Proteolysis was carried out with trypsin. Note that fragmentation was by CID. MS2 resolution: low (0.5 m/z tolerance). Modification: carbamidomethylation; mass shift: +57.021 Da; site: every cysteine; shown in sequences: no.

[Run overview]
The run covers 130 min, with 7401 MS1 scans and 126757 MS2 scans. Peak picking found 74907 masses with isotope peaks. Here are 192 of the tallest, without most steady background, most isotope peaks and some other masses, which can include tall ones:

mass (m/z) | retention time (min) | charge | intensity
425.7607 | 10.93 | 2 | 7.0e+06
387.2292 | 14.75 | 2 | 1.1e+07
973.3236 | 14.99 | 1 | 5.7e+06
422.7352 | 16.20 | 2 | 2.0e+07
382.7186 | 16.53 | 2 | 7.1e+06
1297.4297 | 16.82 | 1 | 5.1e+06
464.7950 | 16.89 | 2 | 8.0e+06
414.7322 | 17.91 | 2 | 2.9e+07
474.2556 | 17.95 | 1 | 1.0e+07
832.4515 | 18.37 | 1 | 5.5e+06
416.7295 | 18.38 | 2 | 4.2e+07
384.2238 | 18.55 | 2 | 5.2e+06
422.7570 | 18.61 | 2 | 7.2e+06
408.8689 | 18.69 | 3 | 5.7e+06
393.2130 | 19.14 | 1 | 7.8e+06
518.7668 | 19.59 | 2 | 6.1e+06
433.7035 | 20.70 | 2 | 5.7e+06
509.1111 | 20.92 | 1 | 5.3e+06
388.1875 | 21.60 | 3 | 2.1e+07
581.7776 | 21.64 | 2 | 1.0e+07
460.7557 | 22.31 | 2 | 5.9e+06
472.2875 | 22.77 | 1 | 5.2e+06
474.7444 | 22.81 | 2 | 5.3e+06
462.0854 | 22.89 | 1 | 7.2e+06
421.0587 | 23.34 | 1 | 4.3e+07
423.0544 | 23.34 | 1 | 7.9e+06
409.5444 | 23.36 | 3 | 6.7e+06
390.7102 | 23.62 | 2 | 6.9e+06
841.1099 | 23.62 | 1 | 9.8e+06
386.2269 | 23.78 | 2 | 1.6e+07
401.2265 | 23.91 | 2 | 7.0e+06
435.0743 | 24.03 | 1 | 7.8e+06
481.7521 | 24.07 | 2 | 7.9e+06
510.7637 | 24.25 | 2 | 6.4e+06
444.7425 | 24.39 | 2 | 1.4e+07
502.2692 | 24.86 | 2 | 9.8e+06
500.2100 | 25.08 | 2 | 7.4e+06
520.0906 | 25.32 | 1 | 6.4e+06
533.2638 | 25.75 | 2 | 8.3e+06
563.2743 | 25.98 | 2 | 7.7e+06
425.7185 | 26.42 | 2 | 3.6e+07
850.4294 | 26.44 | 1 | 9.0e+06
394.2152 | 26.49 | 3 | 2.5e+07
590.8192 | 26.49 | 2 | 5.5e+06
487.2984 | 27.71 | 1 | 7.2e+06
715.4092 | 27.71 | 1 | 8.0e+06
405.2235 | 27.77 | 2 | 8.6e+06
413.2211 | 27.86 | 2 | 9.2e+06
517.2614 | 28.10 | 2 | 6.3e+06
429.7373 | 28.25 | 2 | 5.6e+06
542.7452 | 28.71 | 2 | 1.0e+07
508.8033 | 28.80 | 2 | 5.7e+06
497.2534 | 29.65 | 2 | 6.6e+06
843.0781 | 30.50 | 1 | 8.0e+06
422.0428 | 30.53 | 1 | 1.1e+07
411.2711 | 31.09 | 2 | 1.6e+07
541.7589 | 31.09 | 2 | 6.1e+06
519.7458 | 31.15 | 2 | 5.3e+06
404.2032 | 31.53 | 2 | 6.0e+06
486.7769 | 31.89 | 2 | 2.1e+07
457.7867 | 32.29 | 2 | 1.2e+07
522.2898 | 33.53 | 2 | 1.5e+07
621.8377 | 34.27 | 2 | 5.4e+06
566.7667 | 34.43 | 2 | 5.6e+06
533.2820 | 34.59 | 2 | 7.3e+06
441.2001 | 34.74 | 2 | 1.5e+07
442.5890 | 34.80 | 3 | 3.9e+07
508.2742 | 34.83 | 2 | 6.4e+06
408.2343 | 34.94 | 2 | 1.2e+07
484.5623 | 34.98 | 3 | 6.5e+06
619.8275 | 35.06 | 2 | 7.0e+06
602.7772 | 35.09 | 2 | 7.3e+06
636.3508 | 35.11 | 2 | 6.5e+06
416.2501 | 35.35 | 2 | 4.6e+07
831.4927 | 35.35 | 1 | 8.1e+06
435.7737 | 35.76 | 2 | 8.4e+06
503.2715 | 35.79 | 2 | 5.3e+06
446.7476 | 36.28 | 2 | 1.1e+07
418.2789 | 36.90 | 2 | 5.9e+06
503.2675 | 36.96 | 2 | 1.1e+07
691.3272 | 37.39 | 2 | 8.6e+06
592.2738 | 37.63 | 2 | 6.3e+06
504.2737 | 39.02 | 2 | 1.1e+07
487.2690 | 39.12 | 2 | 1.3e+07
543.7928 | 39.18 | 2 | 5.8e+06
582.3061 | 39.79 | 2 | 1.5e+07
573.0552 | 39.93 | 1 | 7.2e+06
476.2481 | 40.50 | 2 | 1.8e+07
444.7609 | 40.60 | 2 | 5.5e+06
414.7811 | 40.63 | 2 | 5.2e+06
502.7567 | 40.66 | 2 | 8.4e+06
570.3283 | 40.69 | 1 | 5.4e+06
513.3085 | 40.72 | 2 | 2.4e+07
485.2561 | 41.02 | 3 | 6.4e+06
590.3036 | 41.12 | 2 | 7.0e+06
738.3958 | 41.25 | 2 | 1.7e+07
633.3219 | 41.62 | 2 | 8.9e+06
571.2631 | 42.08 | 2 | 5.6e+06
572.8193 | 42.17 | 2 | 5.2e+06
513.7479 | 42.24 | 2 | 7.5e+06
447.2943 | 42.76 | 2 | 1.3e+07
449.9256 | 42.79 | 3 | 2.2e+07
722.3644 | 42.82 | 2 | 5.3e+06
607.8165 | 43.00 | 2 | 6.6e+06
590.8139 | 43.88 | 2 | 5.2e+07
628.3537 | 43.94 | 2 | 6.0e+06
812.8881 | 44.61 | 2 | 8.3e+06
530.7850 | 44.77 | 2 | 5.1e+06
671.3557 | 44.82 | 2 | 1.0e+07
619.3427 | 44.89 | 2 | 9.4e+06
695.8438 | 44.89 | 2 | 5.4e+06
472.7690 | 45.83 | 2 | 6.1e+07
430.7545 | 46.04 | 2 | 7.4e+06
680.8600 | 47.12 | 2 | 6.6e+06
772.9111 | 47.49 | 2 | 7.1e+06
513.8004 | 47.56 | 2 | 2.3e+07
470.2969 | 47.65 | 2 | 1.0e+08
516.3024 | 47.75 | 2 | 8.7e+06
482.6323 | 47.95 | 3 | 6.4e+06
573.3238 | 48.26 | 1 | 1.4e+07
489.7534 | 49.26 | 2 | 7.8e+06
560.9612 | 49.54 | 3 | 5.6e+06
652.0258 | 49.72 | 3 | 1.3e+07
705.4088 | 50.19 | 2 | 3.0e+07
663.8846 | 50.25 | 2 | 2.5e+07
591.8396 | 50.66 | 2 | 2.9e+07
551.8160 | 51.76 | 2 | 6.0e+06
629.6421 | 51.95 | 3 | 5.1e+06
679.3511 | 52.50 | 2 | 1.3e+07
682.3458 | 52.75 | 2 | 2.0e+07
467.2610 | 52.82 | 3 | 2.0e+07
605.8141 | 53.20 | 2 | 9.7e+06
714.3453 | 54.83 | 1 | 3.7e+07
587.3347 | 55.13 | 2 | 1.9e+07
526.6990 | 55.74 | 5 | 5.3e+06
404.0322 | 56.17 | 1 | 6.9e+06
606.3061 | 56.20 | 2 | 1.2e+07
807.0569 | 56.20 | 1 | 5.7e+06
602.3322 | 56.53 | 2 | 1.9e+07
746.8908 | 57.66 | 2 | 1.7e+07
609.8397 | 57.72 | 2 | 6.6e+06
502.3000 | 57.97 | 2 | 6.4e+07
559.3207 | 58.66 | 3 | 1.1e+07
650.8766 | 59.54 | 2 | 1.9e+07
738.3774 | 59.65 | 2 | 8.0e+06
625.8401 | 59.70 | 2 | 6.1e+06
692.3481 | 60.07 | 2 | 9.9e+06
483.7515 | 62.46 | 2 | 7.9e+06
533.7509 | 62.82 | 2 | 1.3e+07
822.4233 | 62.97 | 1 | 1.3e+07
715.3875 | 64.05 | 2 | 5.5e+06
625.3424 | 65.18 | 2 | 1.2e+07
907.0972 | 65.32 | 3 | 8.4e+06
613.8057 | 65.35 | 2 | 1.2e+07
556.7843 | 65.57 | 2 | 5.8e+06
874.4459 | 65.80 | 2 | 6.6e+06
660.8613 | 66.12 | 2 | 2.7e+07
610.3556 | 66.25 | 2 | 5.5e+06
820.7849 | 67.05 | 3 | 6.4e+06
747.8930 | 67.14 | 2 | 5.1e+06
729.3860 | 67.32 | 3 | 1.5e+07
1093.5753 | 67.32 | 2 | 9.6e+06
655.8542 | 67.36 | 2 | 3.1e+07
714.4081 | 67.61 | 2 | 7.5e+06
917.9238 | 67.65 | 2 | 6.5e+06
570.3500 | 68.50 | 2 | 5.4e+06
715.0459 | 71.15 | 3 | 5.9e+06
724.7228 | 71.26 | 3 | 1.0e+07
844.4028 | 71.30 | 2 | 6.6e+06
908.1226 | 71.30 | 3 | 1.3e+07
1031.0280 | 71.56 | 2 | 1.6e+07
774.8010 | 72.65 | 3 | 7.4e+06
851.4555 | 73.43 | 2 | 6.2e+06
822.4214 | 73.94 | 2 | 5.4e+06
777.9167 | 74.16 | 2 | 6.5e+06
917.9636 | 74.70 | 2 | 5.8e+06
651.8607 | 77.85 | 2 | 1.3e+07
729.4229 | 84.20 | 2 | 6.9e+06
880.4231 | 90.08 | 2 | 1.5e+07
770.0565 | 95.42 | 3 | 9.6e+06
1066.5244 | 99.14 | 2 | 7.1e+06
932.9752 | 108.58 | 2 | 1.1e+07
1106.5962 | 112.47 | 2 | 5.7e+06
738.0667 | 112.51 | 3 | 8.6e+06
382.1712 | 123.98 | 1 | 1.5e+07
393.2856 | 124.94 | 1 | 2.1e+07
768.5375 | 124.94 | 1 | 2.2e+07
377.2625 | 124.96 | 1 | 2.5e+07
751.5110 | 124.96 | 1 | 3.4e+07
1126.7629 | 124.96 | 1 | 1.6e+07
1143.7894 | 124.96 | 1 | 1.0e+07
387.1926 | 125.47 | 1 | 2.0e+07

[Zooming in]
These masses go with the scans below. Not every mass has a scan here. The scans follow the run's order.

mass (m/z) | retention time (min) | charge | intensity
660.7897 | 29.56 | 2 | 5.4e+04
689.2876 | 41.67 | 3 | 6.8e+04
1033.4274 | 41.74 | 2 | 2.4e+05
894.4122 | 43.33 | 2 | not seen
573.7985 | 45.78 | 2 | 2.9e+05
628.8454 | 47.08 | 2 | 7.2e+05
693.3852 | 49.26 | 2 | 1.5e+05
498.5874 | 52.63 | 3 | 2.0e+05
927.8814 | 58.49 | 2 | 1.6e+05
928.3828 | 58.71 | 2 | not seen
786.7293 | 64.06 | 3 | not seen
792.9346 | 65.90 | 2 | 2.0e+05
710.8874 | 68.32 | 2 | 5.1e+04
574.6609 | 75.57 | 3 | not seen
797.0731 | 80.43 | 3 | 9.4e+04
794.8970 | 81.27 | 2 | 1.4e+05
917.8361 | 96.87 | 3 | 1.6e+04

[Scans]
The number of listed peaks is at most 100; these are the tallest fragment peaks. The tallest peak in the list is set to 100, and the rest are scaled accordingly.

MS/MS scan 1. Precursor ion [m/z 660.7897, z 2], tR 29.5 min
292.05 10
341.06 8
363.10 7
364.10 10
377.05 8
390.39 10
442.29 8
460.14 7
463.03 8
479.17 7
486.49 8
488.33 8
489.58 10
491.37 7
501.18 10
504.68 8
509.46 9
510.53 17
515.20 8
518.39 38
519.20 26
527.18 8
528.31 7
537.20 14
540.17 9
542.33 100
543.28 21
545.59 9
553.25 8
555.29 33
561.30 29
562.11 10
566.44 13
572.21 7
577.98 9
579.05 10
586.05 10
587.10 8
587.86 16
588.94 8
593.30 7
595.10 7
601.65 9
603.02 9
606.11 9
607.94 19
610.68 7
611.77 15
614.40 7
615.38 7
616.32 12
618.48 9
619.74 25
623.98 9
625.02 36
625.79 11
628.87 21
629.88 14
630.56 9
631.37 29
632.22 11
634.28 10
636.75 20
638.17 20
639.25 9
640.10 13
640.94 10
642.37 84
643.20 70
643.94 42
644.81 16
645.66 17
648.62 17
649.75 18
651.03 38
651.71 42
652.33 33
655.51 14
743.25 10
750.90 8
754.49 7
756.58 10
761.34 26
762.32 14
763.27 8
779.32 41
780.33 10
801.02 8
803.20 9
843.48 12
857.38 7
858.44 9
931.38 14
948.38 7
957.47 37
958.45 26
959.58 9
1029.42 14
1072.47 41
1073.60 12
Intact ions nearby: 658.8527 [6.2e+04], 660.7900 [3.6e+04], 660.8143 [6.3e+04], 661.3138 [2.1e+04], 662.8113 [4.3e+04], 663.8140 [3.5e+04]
Potential peptides:
1. TM(ox)DPNDIQNEK (prob. 0.98)
Annotation:
390.39  y3
518.39  y4
631.37  y5
957.47  y8
479.17  y8^2
1072.47  y9
364.10  b3
803.20  b7
931.38  b8
614.40  y5-NH3
651.71  prec-H2O^2
632.22  y5 M+1
958.45  y8 M+1
1073.60  y9 M+1

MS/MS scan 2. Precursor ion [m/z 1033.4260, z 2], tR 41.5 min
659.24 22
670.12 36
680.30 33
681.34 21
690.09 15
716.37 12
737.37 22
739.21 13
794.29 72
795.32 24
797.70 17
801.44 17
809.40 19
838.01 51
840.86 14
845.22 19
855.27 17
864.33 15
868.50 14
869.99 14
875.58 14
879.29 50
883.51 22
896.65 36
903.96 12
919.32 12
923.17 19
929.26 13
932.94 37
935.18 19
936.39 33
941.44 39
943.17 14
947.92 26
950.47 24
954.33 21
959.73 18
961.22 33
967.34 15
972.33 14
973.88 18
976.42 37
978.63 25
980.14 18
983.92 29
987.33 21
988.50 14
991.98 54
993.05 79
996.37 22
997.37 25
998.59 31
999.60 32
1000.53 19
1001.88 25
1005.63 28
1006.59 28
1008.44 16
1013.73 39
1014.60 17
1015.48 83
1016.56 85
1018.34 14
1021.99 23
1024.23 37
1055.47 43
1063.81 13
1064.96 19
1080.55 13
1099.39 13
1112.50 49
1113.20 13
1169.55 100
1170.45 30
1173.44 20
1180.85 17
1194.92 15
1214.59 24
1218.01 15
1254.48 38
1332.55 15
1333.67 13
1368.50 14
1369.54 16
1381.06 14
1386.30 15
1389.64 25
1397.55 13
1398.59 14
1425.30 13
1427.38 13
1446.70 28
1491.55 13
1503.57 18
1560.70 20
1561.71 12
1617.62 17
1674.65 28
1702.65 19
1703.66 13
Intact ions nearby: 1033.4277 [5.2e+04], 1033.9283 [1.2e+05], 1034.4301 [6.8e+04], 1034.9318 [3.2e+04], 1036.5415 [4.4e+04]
Potential peptides:
1. GGGGYGGGGGGYGGGGFGGGGGYGGGR (prob. 0.99)
Annotation:
680.30  y8
737.37  y9
794.29  y10
941.44  y11
998.59  y12
1055.47  y13
1112.50  y14
1169.55  y15
1332.55  y16
1389.64  y17
1446.70  y18
1503.57  y19
1560.70  y20
1617.62  y21
809.40  y21^2
1674.65  y22
838.01  y22^2
947.92  y24^2
976.42  y25^2
954.33  b13
659.24  b10-H2O
716.37  b11-H2O
879.29  b12-H2O
936.39  b13-H2O
1254.48  b17-H2O
1368.50  b19-H2O
1702.65  b23-H2O
1024.23  prec-H2O^2
795.32  y10 M+1
1170.45  y15 M+1
1333.67  y16 M+1
1561.71  y20 M+1
1703.66  b23-H2O M+1

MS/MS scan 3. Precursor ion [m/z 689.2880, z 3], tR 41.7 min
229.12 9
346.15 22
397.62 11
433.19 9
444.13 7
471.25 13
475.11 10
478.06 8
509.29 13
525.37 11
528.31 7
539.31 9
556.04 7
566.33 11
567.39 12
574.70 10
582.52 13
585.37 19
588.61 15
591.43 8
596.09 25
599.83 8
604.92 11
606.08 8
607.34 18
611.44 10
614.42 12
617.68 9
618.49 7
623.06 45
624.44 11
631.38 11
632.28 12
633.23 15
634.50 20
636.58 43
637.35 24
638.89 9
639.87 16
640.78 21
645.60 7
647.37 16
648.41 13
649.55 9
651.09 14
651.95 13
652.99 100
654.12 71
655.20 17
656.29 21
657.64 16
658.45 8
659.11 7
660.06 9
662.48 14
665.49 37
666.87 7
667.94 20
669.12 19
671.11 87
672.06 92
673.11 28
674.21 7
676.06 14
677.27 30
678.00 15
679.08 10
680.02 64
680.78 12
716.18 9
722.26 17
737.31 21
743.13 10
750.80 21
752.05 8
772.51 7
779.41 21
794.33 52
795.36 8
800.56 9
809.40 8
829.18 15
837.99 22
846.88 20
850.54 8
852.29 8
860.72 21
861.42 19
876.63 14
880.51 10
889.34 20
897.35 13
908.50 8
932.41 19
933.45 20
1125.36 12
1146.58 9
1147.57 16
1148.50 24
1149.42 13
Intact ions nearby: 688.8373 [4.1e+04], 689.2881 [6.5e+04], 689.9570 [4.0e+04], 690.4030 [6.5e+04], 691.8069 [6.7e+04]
Same neutral mass as scan 2, at another charge and at about the same time. Recurring here: that scan's y9, y10, y21^2 and y22^2.
Potential peptides:
1. GGGGYGGGGGGYGGGGFGGGGGYGGGR (prob. 0.99)
Annotation:
346.15  y4
509.29  y5
566.33  y6
623.06  y7
737.31  y9
794.33  y10
528.31  y13^2
585.37  y15^2
666.87  y16^2
809.40  y21^2
837.99  y22^2
229.12  b4
677.27  b10
897.35  b12
1125.36  b16
636.58  b17^2
665.49  b18^2
722.26  b20^2
750.80  b21^2
779.41  b22^2
860.72  b23^2
889.34  b24^2
795.36  y10 M+1

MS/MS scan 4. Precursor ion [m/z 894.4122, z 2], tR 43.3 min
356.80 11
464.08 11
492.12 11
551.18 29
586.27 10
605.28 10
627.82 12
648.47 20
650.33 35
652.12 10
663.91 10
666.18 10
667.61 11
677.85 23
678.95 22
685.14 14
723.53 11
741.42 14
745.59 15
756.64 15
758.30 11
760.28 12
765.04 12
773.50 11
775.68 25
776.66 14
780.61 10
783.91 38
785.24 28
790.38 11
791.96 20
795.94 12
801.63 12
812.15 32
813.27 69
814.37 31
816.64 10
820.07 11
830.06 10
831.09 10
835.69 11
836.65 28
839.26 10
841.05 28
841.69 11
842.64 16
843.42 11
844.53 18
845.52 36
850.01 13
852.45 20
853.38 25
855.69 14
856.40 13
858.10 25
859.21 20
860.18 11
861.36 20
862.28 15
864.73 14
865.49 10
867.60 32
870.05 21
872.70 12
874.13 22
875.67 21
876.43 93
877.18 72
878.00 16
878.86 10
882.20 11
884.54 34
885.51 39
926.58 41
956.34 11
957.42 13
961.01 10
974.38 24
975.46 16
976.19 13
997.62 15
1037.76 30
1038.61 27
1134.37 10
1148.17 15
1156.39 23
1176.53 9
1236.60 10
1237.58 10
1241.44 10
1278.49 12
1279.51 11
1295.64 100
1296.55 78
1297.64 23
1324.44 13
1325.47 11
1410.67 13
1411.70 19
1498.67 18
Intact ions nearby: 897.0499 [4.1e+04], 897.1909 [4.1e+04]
Potential peptides:
1. MSASDPNSAIYVTDSTK as its M+1 isotope (prob. 0.99)
Annotation:
551.18  y5
650.33  y6
813.27  y7
926.58  y8
997.62  y9
1295.64  y12
648.47  y12^2
1410.67  y13
492.12  b5
861.36  b9
974.38  b10
1236.60  b12
957.42  b10-NH3
884.54  prec-H2O^2
814.37  y7 M+1
975.46  b10 M+1
1237.58  b12 M+1
1296.55  y12 M+1

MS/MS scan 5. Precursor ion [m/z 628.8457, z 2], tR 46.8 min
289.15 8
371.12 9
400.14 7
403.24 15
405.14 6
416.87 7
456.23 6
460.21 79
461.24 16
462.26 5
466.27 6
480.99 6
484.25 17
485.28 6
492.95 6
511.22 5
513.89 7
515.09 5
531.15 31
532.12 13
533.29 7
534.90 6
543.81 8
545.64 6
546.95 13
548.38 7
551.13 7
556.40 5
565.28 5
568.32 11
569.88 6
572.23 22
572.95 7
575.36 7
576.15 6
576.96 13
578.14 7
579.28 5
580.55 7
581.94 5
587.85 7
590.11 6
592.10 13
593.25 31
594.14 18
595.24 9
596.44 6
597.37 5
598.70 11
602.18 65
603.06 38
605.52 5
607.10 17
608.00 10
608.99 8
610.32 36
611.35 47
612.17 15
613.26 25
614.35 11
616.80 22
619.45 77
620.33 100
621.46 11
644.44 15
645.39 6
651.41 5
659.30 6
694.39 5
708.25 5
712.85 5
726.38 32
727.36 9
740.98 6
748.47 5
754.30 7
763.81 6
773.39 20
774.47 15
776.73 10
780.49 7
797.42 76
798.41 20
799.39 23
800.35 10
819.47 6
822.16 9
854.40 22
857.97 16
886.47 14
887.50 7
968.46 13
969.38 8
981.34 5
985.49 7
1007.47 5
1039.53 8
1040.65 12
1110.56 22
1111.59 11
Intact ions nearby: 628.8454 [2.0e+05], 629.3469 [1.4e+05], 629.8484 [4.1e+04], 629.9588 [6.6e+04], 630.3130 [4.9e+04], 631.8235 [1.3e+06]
Potential peptides:
1. AAEVLELAGNAAK (prob. 0.99)
Annotation:
289.15  y3
403.24  y4
460.21  y5
531.15  y6
644.44  y7
773.39  y8
886.47  y9
985.49  y10
593.25  y12^2
371.12  b4
484.25  b5
613.26  b6
726.38  b7
797.42  b8
854.40  b9
968.46  b10
1039.53  b11
1110.56  b12
466.27  b5-H2O
456.23  a5
619.45  prec-H2O^2
461.24  y5 M+1
485.28  b5 M+1
532.12  y6 M+1
614.35  b6 M+1
645.39  y7 M+1
727.36  b7 M+1
798.41  b8 M+1
887.50  y9 M+1
969.38  b10 M+1
1111.59  b12 M+1

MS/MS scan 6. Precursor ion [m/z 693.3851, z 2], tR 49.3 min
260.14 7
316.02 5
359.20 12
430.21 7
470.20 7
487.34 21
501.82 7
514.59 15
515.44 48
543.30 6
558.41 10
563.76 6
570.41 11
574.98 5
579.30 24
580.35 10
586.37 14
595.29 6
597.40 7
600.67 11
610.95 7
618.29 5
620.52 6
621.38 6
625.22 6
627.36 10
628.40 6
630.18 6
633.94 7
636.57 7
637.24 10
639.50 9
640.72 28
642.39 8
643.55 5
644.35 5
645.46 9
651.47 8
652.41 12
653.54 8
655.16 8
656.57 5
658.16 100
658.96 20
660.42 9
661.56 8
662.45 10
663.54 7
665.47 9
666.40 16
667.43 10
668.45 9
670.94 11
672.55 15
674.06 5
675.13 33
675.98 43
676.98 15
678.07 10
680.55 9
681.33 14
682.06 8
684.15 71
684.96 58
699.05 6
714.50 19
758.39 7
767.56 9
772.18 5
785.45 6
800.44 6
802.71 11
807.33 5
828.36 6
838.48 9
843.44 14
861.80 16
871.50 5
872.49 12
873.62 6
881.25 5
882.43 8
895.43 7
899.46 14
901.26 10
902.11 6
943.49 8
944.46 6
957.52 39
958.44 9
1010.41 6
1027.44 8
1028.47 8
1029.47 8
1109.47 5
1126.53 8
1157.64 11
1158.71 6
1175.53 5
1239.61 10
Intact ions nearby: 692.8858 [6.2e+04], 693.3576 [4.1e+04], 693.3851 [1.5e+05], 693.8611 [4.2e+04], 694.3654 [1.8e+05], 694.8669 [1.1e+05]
Potential peptides:
1. IDSLNEQVQVLK (prob. 0.99)
Annotation:
260.14  y2
359.20  y3
487.34  y4
586.37  y5
714.50  y6
843.44  y7
957.52  y8
1157.64  y10
579.30  y10^2
316.02  b3
543.30  b5
800.44  b7
899.46  b8
1027.44  b9
1126.53  b10
1239.61  b11
882.43  b8-NH3
1010.41  b9-NH3
1109.47  b10-NH3
644.35  a6
871.50  a8
684.15  prec-H2O^2
958.44  y8 M+1
1158.71  y10 M+1

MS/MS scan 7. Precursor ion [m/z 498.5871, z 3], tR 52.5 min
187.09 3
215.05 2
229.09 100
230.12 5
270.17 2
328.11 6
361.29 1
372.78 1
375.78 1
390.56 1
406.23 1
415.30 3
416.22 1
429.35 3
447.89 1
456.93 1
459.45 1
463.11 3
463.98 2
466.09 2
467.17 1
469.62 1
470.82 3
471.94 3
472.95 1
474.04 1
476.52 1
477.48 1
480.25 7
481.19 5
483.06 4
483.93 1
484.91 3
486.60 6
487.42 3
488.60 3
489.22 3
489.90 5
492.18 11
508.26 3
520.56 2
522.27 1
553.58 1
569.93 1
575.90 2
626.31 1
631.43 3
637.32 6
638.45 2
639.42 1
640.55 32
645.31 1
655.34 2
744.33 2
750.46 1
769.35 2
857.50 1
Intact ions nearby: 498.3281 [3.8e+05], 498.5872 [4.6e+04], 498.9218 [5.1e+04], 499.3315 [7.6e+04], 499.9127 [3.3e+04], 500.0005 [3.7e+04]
Potential peptides:
1. DVERDEIEFITK (prob. 0.85)
Annotation:
508.26  y4
637.32  y5
640.55  y10^2
215.05  b2
744.33  b6
429.35  b7^2
187.09  a2
492.18  prec-H2O^3
638.45  y5 M+1

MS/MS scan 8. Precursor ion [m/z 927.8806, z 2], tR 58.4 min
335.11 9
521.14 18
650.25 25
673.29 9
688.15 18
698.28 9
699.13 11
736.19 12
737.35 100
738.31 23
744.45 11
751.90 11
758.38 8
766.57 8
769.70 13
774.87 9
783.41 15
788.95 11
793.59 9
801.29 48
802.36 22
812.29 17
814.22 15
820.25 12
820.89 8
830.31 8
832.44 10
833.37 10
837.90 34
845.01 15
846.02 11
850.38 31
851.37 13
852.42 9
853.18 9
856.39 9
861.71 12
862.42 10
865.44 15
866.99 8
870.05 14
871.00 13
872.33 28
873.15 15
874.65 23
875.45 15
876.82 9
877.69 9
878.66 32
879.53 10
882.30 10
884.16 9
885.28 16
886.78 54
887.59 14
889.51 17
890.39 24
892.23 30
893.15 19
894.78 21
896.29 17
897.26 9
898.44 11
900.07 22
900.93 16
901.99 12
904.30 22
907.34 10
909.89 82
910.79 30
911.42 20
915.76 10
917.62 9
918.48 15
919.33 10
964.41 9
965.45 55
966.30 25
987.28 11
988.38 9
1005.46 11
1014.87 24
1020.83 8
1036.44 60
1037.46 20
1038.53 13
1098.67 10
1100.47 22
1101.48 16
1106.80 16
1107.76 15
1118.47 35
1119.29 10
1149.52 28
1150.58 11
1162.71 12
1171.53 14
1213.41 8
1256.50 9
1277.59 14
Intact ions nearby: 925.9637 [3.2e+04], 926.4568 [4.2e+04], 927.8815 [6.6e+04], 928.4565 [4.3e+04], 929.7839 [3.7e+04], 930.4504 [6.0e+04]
Potential peptides:
1. ECCQQLADISEWCR (prob. 0.99)
Annotation:
335.11  y2
521.14  y3
650.25  y4
737.35  y5
850.38  y6
965.45  y7
1036.44  y8
1149.52  y9
1277.59  y10
890.39  b7
1005.46  b8
1118.47  b9
688.15  b5-H2O
801.29  b6-H2O
872.33  b7-H2O
1100.47  b9-H2O
738.31  y5 M+1
851.37  y6 M+1
873.15  b7-H2O M+1
966.30  y7 M+1
1037.46  y8 M+1
1101.48  b9-H2O M+1
1119.29  b9 M+1
1150.58  y9 M+1

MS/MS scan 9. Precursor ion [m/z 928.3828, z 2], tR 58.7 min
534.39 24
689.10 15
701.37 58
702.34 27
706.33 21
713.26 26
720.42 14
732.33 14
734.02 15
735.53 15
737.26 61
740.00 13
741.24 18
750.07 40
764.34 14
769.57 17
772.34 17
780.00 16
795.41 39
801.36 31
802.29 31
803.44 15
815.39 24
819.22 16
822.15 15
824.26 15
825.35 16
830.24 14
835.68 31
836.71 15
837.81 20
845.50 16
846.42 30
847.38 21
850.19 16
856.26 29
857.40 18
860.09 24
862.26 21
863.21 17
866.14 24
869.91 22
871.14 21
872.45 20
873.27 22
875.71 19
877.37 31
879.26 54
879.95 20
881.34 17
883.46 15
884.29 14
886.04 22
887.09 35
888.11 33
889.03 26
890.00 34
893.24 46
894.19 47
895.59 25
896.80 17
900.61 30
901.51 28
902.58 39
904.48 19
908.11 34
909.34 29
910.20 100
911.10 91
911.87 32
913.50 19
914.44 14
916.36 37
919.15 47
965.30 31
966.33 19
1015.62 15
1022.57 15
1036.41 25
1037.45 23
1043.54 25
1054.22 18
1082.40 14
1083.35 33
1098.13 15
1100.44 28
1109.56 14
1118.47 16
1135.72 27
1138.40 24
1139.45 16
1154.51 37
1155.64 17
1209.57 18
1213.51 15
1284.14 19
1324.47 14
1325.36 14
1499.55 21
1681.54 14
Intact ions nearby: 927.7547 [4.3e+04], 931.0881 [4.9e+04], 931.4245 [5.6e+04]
Potential peptides:
1. ECCQQLADISEWCR as its M+1 isotope (prob. 0.60)
Annotation:
737.26  y5
850.19  y6
965.30  y7
1036.41  y8
706.33  b5
819.22  b6
1118.47  b9
689.10  b5-NH3
801.36  b6-H2O
802.29  b6-NH3
873.27  b7-NH3
1100.44  b9-H2O
919.15  prec-H2O^2
803.44  b6-NH3 M+1
966.33  y7 M+1

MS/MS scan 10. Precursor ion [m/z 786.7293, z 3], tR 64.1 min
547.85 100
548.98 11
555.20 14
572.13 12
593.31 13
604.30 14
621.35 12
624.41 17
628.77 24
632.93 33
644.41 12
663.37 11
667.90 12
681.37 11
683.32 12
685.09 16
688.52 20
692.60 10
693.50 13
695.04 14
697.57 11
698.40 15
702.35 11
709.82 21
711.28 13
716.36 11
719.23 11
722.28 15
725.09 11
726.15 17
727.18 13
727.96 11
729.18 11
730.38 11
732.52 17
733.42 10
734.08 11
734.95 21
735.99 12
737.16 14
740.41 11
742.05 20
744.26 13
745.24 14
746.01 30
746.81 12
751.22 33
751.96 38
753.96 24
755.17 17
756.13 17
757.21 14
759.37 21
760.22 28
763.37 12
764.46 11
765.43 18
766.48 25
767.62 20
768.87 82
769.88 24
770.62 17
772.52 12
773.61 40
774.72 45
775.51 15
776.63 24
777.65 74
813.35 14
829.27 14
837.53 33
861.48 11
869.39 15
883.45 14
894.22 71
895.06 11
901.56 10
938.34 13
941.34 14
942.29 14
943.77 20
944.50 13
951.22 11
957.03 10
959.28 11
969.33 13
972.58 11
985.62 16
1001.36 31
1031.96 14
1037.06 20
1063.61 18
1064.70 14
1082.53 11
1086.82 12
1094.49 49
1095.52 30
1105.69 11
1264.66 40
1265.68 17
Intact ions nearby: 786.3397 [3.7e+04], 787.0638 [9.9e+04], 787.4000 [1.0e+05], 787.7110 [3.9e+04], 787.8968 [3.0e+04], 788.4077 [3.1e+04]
Potential peptides:
1. DGNADVIQKPLLPQFESAEMR (prob. 0.99)
Annotation:
593.31  y5
722.28  y6
869.39  y7
1094.49  y9
547.85  y9^2
604.30  y10^2
773.61  y13^2
837.53  y14^2
894.22  y15^2
943.77  y16^2
1001.36  y17^2
572.13  b6
813.35  b8
941.34  b9
1264.66  b12
632.93  b12^2
681.37  b13^2
883.45  b16^2
1095.52  y9 M+1
1265.68  b12 M+1

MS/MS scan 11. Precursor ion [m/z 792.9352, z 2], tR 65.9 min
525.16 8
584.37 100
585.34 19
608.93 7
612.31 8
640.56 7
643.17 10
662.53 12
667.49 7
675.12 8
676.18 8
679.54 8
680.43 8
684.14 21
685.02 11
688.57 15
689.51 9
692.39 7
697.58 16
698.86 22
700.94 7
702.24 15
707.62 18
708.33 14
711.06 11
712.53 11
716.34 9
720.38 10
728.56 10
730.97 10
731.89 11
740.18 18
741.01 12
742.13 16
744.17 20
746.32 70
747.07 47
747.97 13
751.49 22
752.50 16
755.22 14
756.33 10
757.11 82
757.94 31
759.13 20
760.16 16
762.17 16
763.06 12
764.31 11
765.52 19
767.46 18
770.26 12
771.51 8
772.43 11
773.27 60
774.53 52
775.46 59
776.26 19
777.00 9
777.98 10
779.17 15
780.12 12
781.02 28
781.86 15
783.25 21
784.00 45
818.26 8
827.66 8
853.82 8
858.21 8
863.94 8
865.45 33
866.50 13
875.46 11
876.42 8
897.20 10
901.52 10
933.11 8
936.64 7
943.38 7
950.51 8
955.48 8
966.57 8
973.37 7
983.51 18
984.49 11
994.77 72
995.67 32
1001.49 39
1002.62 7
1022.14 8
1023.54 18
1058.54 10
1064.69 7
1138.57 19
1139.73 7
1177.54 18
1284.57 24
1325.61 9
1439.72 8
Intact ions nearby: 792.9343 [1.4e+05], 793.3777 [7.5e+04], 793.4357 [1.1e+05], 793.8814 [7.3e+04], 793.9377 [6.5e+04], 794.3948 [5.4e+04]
Potential peptides: no peptide assigned

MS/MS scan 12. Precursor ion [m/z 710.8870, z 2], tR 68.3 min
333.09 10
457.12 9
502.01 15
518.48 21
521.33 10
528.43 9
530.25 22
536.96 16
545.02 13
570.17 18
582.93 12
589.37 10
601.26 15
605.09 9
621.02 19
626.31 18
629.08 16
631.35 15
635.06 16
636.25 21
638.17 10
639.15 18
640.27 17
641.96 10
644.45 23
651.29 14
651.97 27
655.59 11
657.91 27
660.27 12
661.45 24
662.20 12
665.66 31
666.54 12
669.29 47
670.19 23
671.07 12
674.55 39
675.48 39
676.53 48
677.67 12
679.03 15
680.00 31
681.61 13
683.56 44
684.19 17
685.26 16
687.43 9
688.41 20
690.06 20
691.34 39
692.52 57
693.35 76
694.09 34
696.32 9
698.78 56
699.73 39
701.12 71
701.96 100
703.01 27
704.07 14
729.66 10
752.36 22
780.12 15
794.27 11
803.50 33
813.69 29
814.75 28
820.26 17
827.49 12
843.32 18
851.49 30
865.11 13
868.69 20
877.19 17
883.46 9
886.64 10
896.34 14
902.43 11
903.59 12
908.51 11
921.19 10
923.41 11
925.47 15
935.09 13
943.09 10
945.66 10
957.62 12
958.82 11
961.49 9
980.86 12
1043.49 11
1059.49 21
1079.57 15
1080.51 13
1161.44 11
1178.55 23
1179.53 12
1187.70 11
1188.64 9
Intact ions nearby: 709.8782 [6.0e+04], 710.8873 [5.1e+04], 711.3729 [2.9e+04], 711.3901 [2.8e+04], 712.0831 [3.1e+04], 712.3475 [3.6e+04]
Potential peptides:
1. IEVDLVNYLQSK (prob. 0.90)
Annotation:
638.17  y5
752.36  y6
851.49  y7
1079.57  y9
1178.55  y10
457.12  b4
570.17  b5
669.29  b6
1059.49  b9
1187.70  b10
651.29  b6-H2O
701.96  prec-H2O^2
670.19  b6 M+1
1179.53  y10 M+1
1188.64  b10 M+1

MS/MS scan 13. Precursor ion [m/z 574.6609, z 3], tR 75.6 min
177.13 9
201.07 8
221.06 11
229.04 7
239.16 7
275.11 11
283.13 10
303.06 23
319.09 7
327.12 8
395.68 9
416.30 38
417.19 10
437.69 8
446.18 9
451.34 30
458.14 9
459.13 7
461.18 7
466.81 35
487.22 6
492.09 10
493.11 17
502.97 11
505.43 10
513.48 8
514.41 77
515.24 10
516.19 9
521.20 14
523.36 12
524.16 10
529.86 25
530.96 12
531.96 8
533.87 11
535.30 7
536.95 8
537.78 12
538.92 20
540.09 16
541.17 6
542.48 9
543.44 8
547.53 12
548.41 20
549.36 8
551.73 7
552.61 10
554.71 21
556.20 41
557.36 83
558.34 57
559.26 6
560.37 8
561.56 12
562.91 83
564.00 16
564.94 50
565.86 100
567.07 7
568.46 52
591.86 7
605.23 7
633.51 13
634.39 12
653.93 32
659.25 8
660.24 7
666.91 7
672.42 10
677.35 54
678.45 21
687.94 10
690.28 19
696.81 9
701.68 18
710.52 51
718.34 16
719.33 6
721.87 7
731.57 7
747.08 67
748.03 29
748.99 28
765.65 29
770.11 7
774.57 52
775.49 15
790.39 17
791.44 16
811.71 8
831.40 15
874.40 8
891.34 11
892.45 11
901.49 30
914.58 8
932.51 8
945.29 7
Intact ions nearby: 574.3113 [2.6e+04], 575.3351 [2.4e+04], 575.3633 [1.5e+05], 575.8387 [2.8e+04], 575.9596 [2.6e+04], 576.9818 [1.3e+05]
Potential peptides:
1. AHPDLALLTINFLQR (prob. 0.99)
Annotation:
303.06  y2
677.35  y5
790.39  y6
891.34  y7
446.18  y7^2
502.97  y8^2
605.23  b6
718.34  b7
831.40  b8
932.51  b9
466.81  b9^2
523.36  b10^2
653.93  b12^2
710.52  b13^2
774.57  b14^2
659.25  y5-H2O
514.41  b10-H2O^2
416.30  y3 or b8^2
678.45  y5 M+1
719.33  b7 M+1

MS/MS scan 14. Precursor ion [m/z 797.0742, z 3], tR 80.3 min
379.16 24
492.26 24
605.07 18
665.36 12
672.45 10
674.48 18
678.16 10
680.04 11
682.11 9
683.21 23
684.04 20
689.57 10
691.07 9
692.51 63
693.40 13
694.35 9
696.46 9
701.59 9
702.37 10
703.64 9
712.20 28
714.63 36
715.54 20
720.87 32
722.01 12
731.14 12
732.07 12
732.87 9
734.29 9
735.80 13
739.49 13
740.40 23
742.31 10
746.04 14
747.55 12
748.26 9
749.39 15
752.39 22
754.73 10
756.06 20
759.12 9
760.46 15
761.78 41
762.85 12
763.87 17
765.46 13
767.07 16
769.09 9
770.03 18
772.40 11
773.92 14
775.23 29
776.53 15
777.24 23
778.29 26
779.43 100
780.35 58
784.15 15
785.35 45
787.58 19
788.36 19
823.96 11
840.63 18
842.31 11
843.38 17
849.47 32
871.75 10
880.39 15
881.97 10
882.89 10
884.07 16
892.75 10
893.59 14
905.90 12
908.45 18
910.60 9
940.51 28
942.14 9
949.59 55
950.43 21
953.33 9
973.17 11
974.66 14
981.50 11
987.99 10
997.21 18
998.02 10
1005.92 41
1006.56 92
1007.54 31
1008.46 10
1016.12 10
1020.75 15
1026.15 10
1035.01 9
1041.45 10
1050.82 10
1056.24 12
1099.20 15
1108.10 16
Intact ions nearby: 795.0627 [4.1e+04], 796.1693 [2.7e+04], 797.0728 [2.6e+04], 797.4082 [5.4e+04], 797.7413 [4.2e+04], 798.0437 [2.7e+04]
Potential peptides:
1. FNLGGHNSPVCSLGGISSLLGFR (prob. 0.99)
Annotation:
379.16  y3
492.26  y4
779.43  y7
949.59  y9
1006.56  y10
720.87  b14^2
749.39  b15^2
849.47  b17^2
1005.92  b20^2
1108.10  b22^2
692.51  b13^2 or y6
740.40  b7 or b15-H2O^2
780.35  y7 M+1
950.43  y9 M+1
1007.54  y10 M+1

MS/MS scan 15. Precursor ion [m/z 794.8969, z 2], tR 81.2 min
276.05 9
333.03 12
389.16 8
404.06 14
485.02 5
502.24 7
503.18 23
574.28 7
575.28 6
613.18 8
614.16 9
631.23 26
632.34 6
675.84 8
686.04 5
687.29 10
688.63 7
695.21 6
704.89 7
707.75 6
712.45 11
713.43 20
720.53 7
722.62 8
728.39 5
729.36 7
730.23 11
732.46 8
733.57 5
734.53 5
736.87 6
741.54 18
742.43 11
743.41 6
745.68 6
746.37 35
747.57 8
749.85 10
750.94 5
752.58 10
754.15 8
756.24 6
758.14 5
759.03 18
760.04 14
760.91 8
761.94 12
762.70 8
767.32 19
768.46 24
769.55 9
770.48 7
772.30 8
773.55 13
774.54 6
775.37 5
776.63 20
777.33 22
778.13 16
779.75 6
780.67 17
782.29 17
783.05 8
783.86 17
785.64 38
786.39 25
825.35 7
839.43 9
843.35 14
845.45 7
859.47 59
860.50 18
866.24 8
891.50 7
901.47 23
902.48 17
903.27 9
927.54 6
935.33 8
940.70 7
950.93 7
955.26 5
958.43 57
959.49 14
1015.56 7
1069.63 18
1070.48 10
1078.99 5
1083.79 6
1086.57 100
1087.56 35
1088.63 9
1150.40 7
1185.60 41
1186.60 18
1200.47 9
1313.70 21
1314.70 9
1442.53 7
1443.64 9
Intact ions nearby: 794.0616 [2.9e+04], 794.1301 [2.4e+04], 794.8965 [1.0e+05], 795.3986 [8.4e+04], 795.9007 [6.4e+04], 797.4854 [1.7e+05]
Potential peptides:
1. CDGAVQVLDELLEK (prob. 0.99)
Annotation:
389.16  y3
502.24  y4
746.37  y6
859.47  y7
1086.57  y9
1185.60  y10
1313.70  y12
333.03  b3
404.06  b4
503.18  b5
631.23  b6
730.23  b7
843.35  b8
1200.47  b11
1442.53  b13
728.39  y6-H2O
729.36  y6-NH3
613.18  b6-H2O
614.16  b6-NH3
825.35  b8-H2O
276.05  b2 or y2
958.43  y8 or b9
785.64  prec-H2O^2
632.34  b6 M+1
747.57  y6 M+1
860.50  y7 M+1
1087.56  y9 M+1
1186.60  y10 M+1
1314.70  y12 M+1

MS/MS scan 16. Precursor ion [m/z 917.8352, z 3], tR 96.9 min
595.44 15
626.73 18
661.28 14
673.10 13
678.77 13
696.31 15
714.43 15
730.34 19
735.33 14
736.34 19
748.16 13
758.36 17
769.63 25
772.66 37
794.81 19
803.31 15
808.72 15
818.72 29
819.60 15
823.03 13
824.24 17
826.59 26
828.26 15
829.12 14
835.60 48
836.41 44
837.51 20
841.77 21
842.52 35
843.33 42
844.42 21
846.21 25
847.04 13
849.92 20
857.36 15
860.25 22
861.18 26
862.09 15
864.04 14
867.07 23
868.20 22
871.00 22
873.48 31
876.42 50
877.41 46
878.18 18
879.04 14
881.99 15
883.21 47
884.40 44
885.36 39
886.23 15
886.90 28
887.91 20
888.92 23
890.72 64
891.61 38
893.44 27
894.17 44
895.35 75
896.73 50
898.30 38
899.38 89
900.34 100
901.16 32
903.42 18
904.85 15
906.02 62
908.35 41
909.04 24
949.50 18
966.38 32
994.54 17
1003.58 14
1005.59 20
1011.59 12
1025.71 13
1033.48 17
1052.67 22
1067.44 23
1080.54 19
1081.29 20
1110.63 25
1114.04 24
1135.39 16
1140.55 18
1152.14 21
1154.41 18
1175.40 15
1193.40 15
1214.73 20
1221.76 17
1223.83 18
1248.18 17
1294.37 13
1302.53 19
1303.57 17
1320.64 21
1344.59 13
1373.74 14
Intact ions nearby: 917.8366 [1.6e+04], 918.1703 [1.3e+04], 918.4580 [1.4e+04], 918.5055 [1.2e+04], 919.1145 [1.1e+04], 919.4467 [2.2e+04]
Potential peptides:
1. EILQFVELNKFPLITAFTDLNSAK (prob. 0.80)
Annotation:
895.35  y8
966.38  y9
1067.44  y10
769.63  y14^2
890.72  y16^2
1011.59  y18^2
1214.73  b10
843.33  b14^2
1110.63  b19^2

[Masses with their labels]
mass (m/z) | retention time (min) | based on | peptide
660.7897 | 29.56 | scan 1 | TM(ox)DPNDIQNEK
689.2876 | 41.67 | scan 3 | GGGGYGGGGGGYGGGGFGGGGGYGGGR
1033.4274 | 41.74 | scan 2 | GGGGYGGGGGGYGGGGFGGGGGYGGGR
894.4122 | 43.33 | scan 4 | MSASDPNSAIYVTDSTK as its M+1 isotope
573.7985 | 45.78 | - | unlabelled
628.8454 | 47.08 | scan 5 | AAEVLELAGNAAK
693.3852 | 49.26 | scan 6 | IDSLNEQVQVLK
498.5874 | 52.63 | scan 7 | DVERDEIEFITK
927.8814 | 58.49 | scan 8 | ECCQQLADISEWCR
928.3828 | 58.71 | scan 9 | ECCQQLADISEWCR as its M+1 isotope (uncertain)
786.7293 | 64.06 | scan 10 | DGNADVIQKPLLPQFESAEMR
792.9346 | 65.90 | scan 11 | unlabelled
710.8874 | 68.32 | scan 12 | IEVDLVNYLQSK
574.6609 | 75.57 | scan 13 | AHPDLALLTINFLQR
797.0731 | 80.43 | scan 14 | FNLGGHNSPVCSLGGISSLLGFR
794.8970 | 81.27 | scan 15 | CDGAVQVLDELLEK
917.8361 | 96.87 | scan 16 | EILQFVELNKFPLITAFTDLNSAK (uncertain)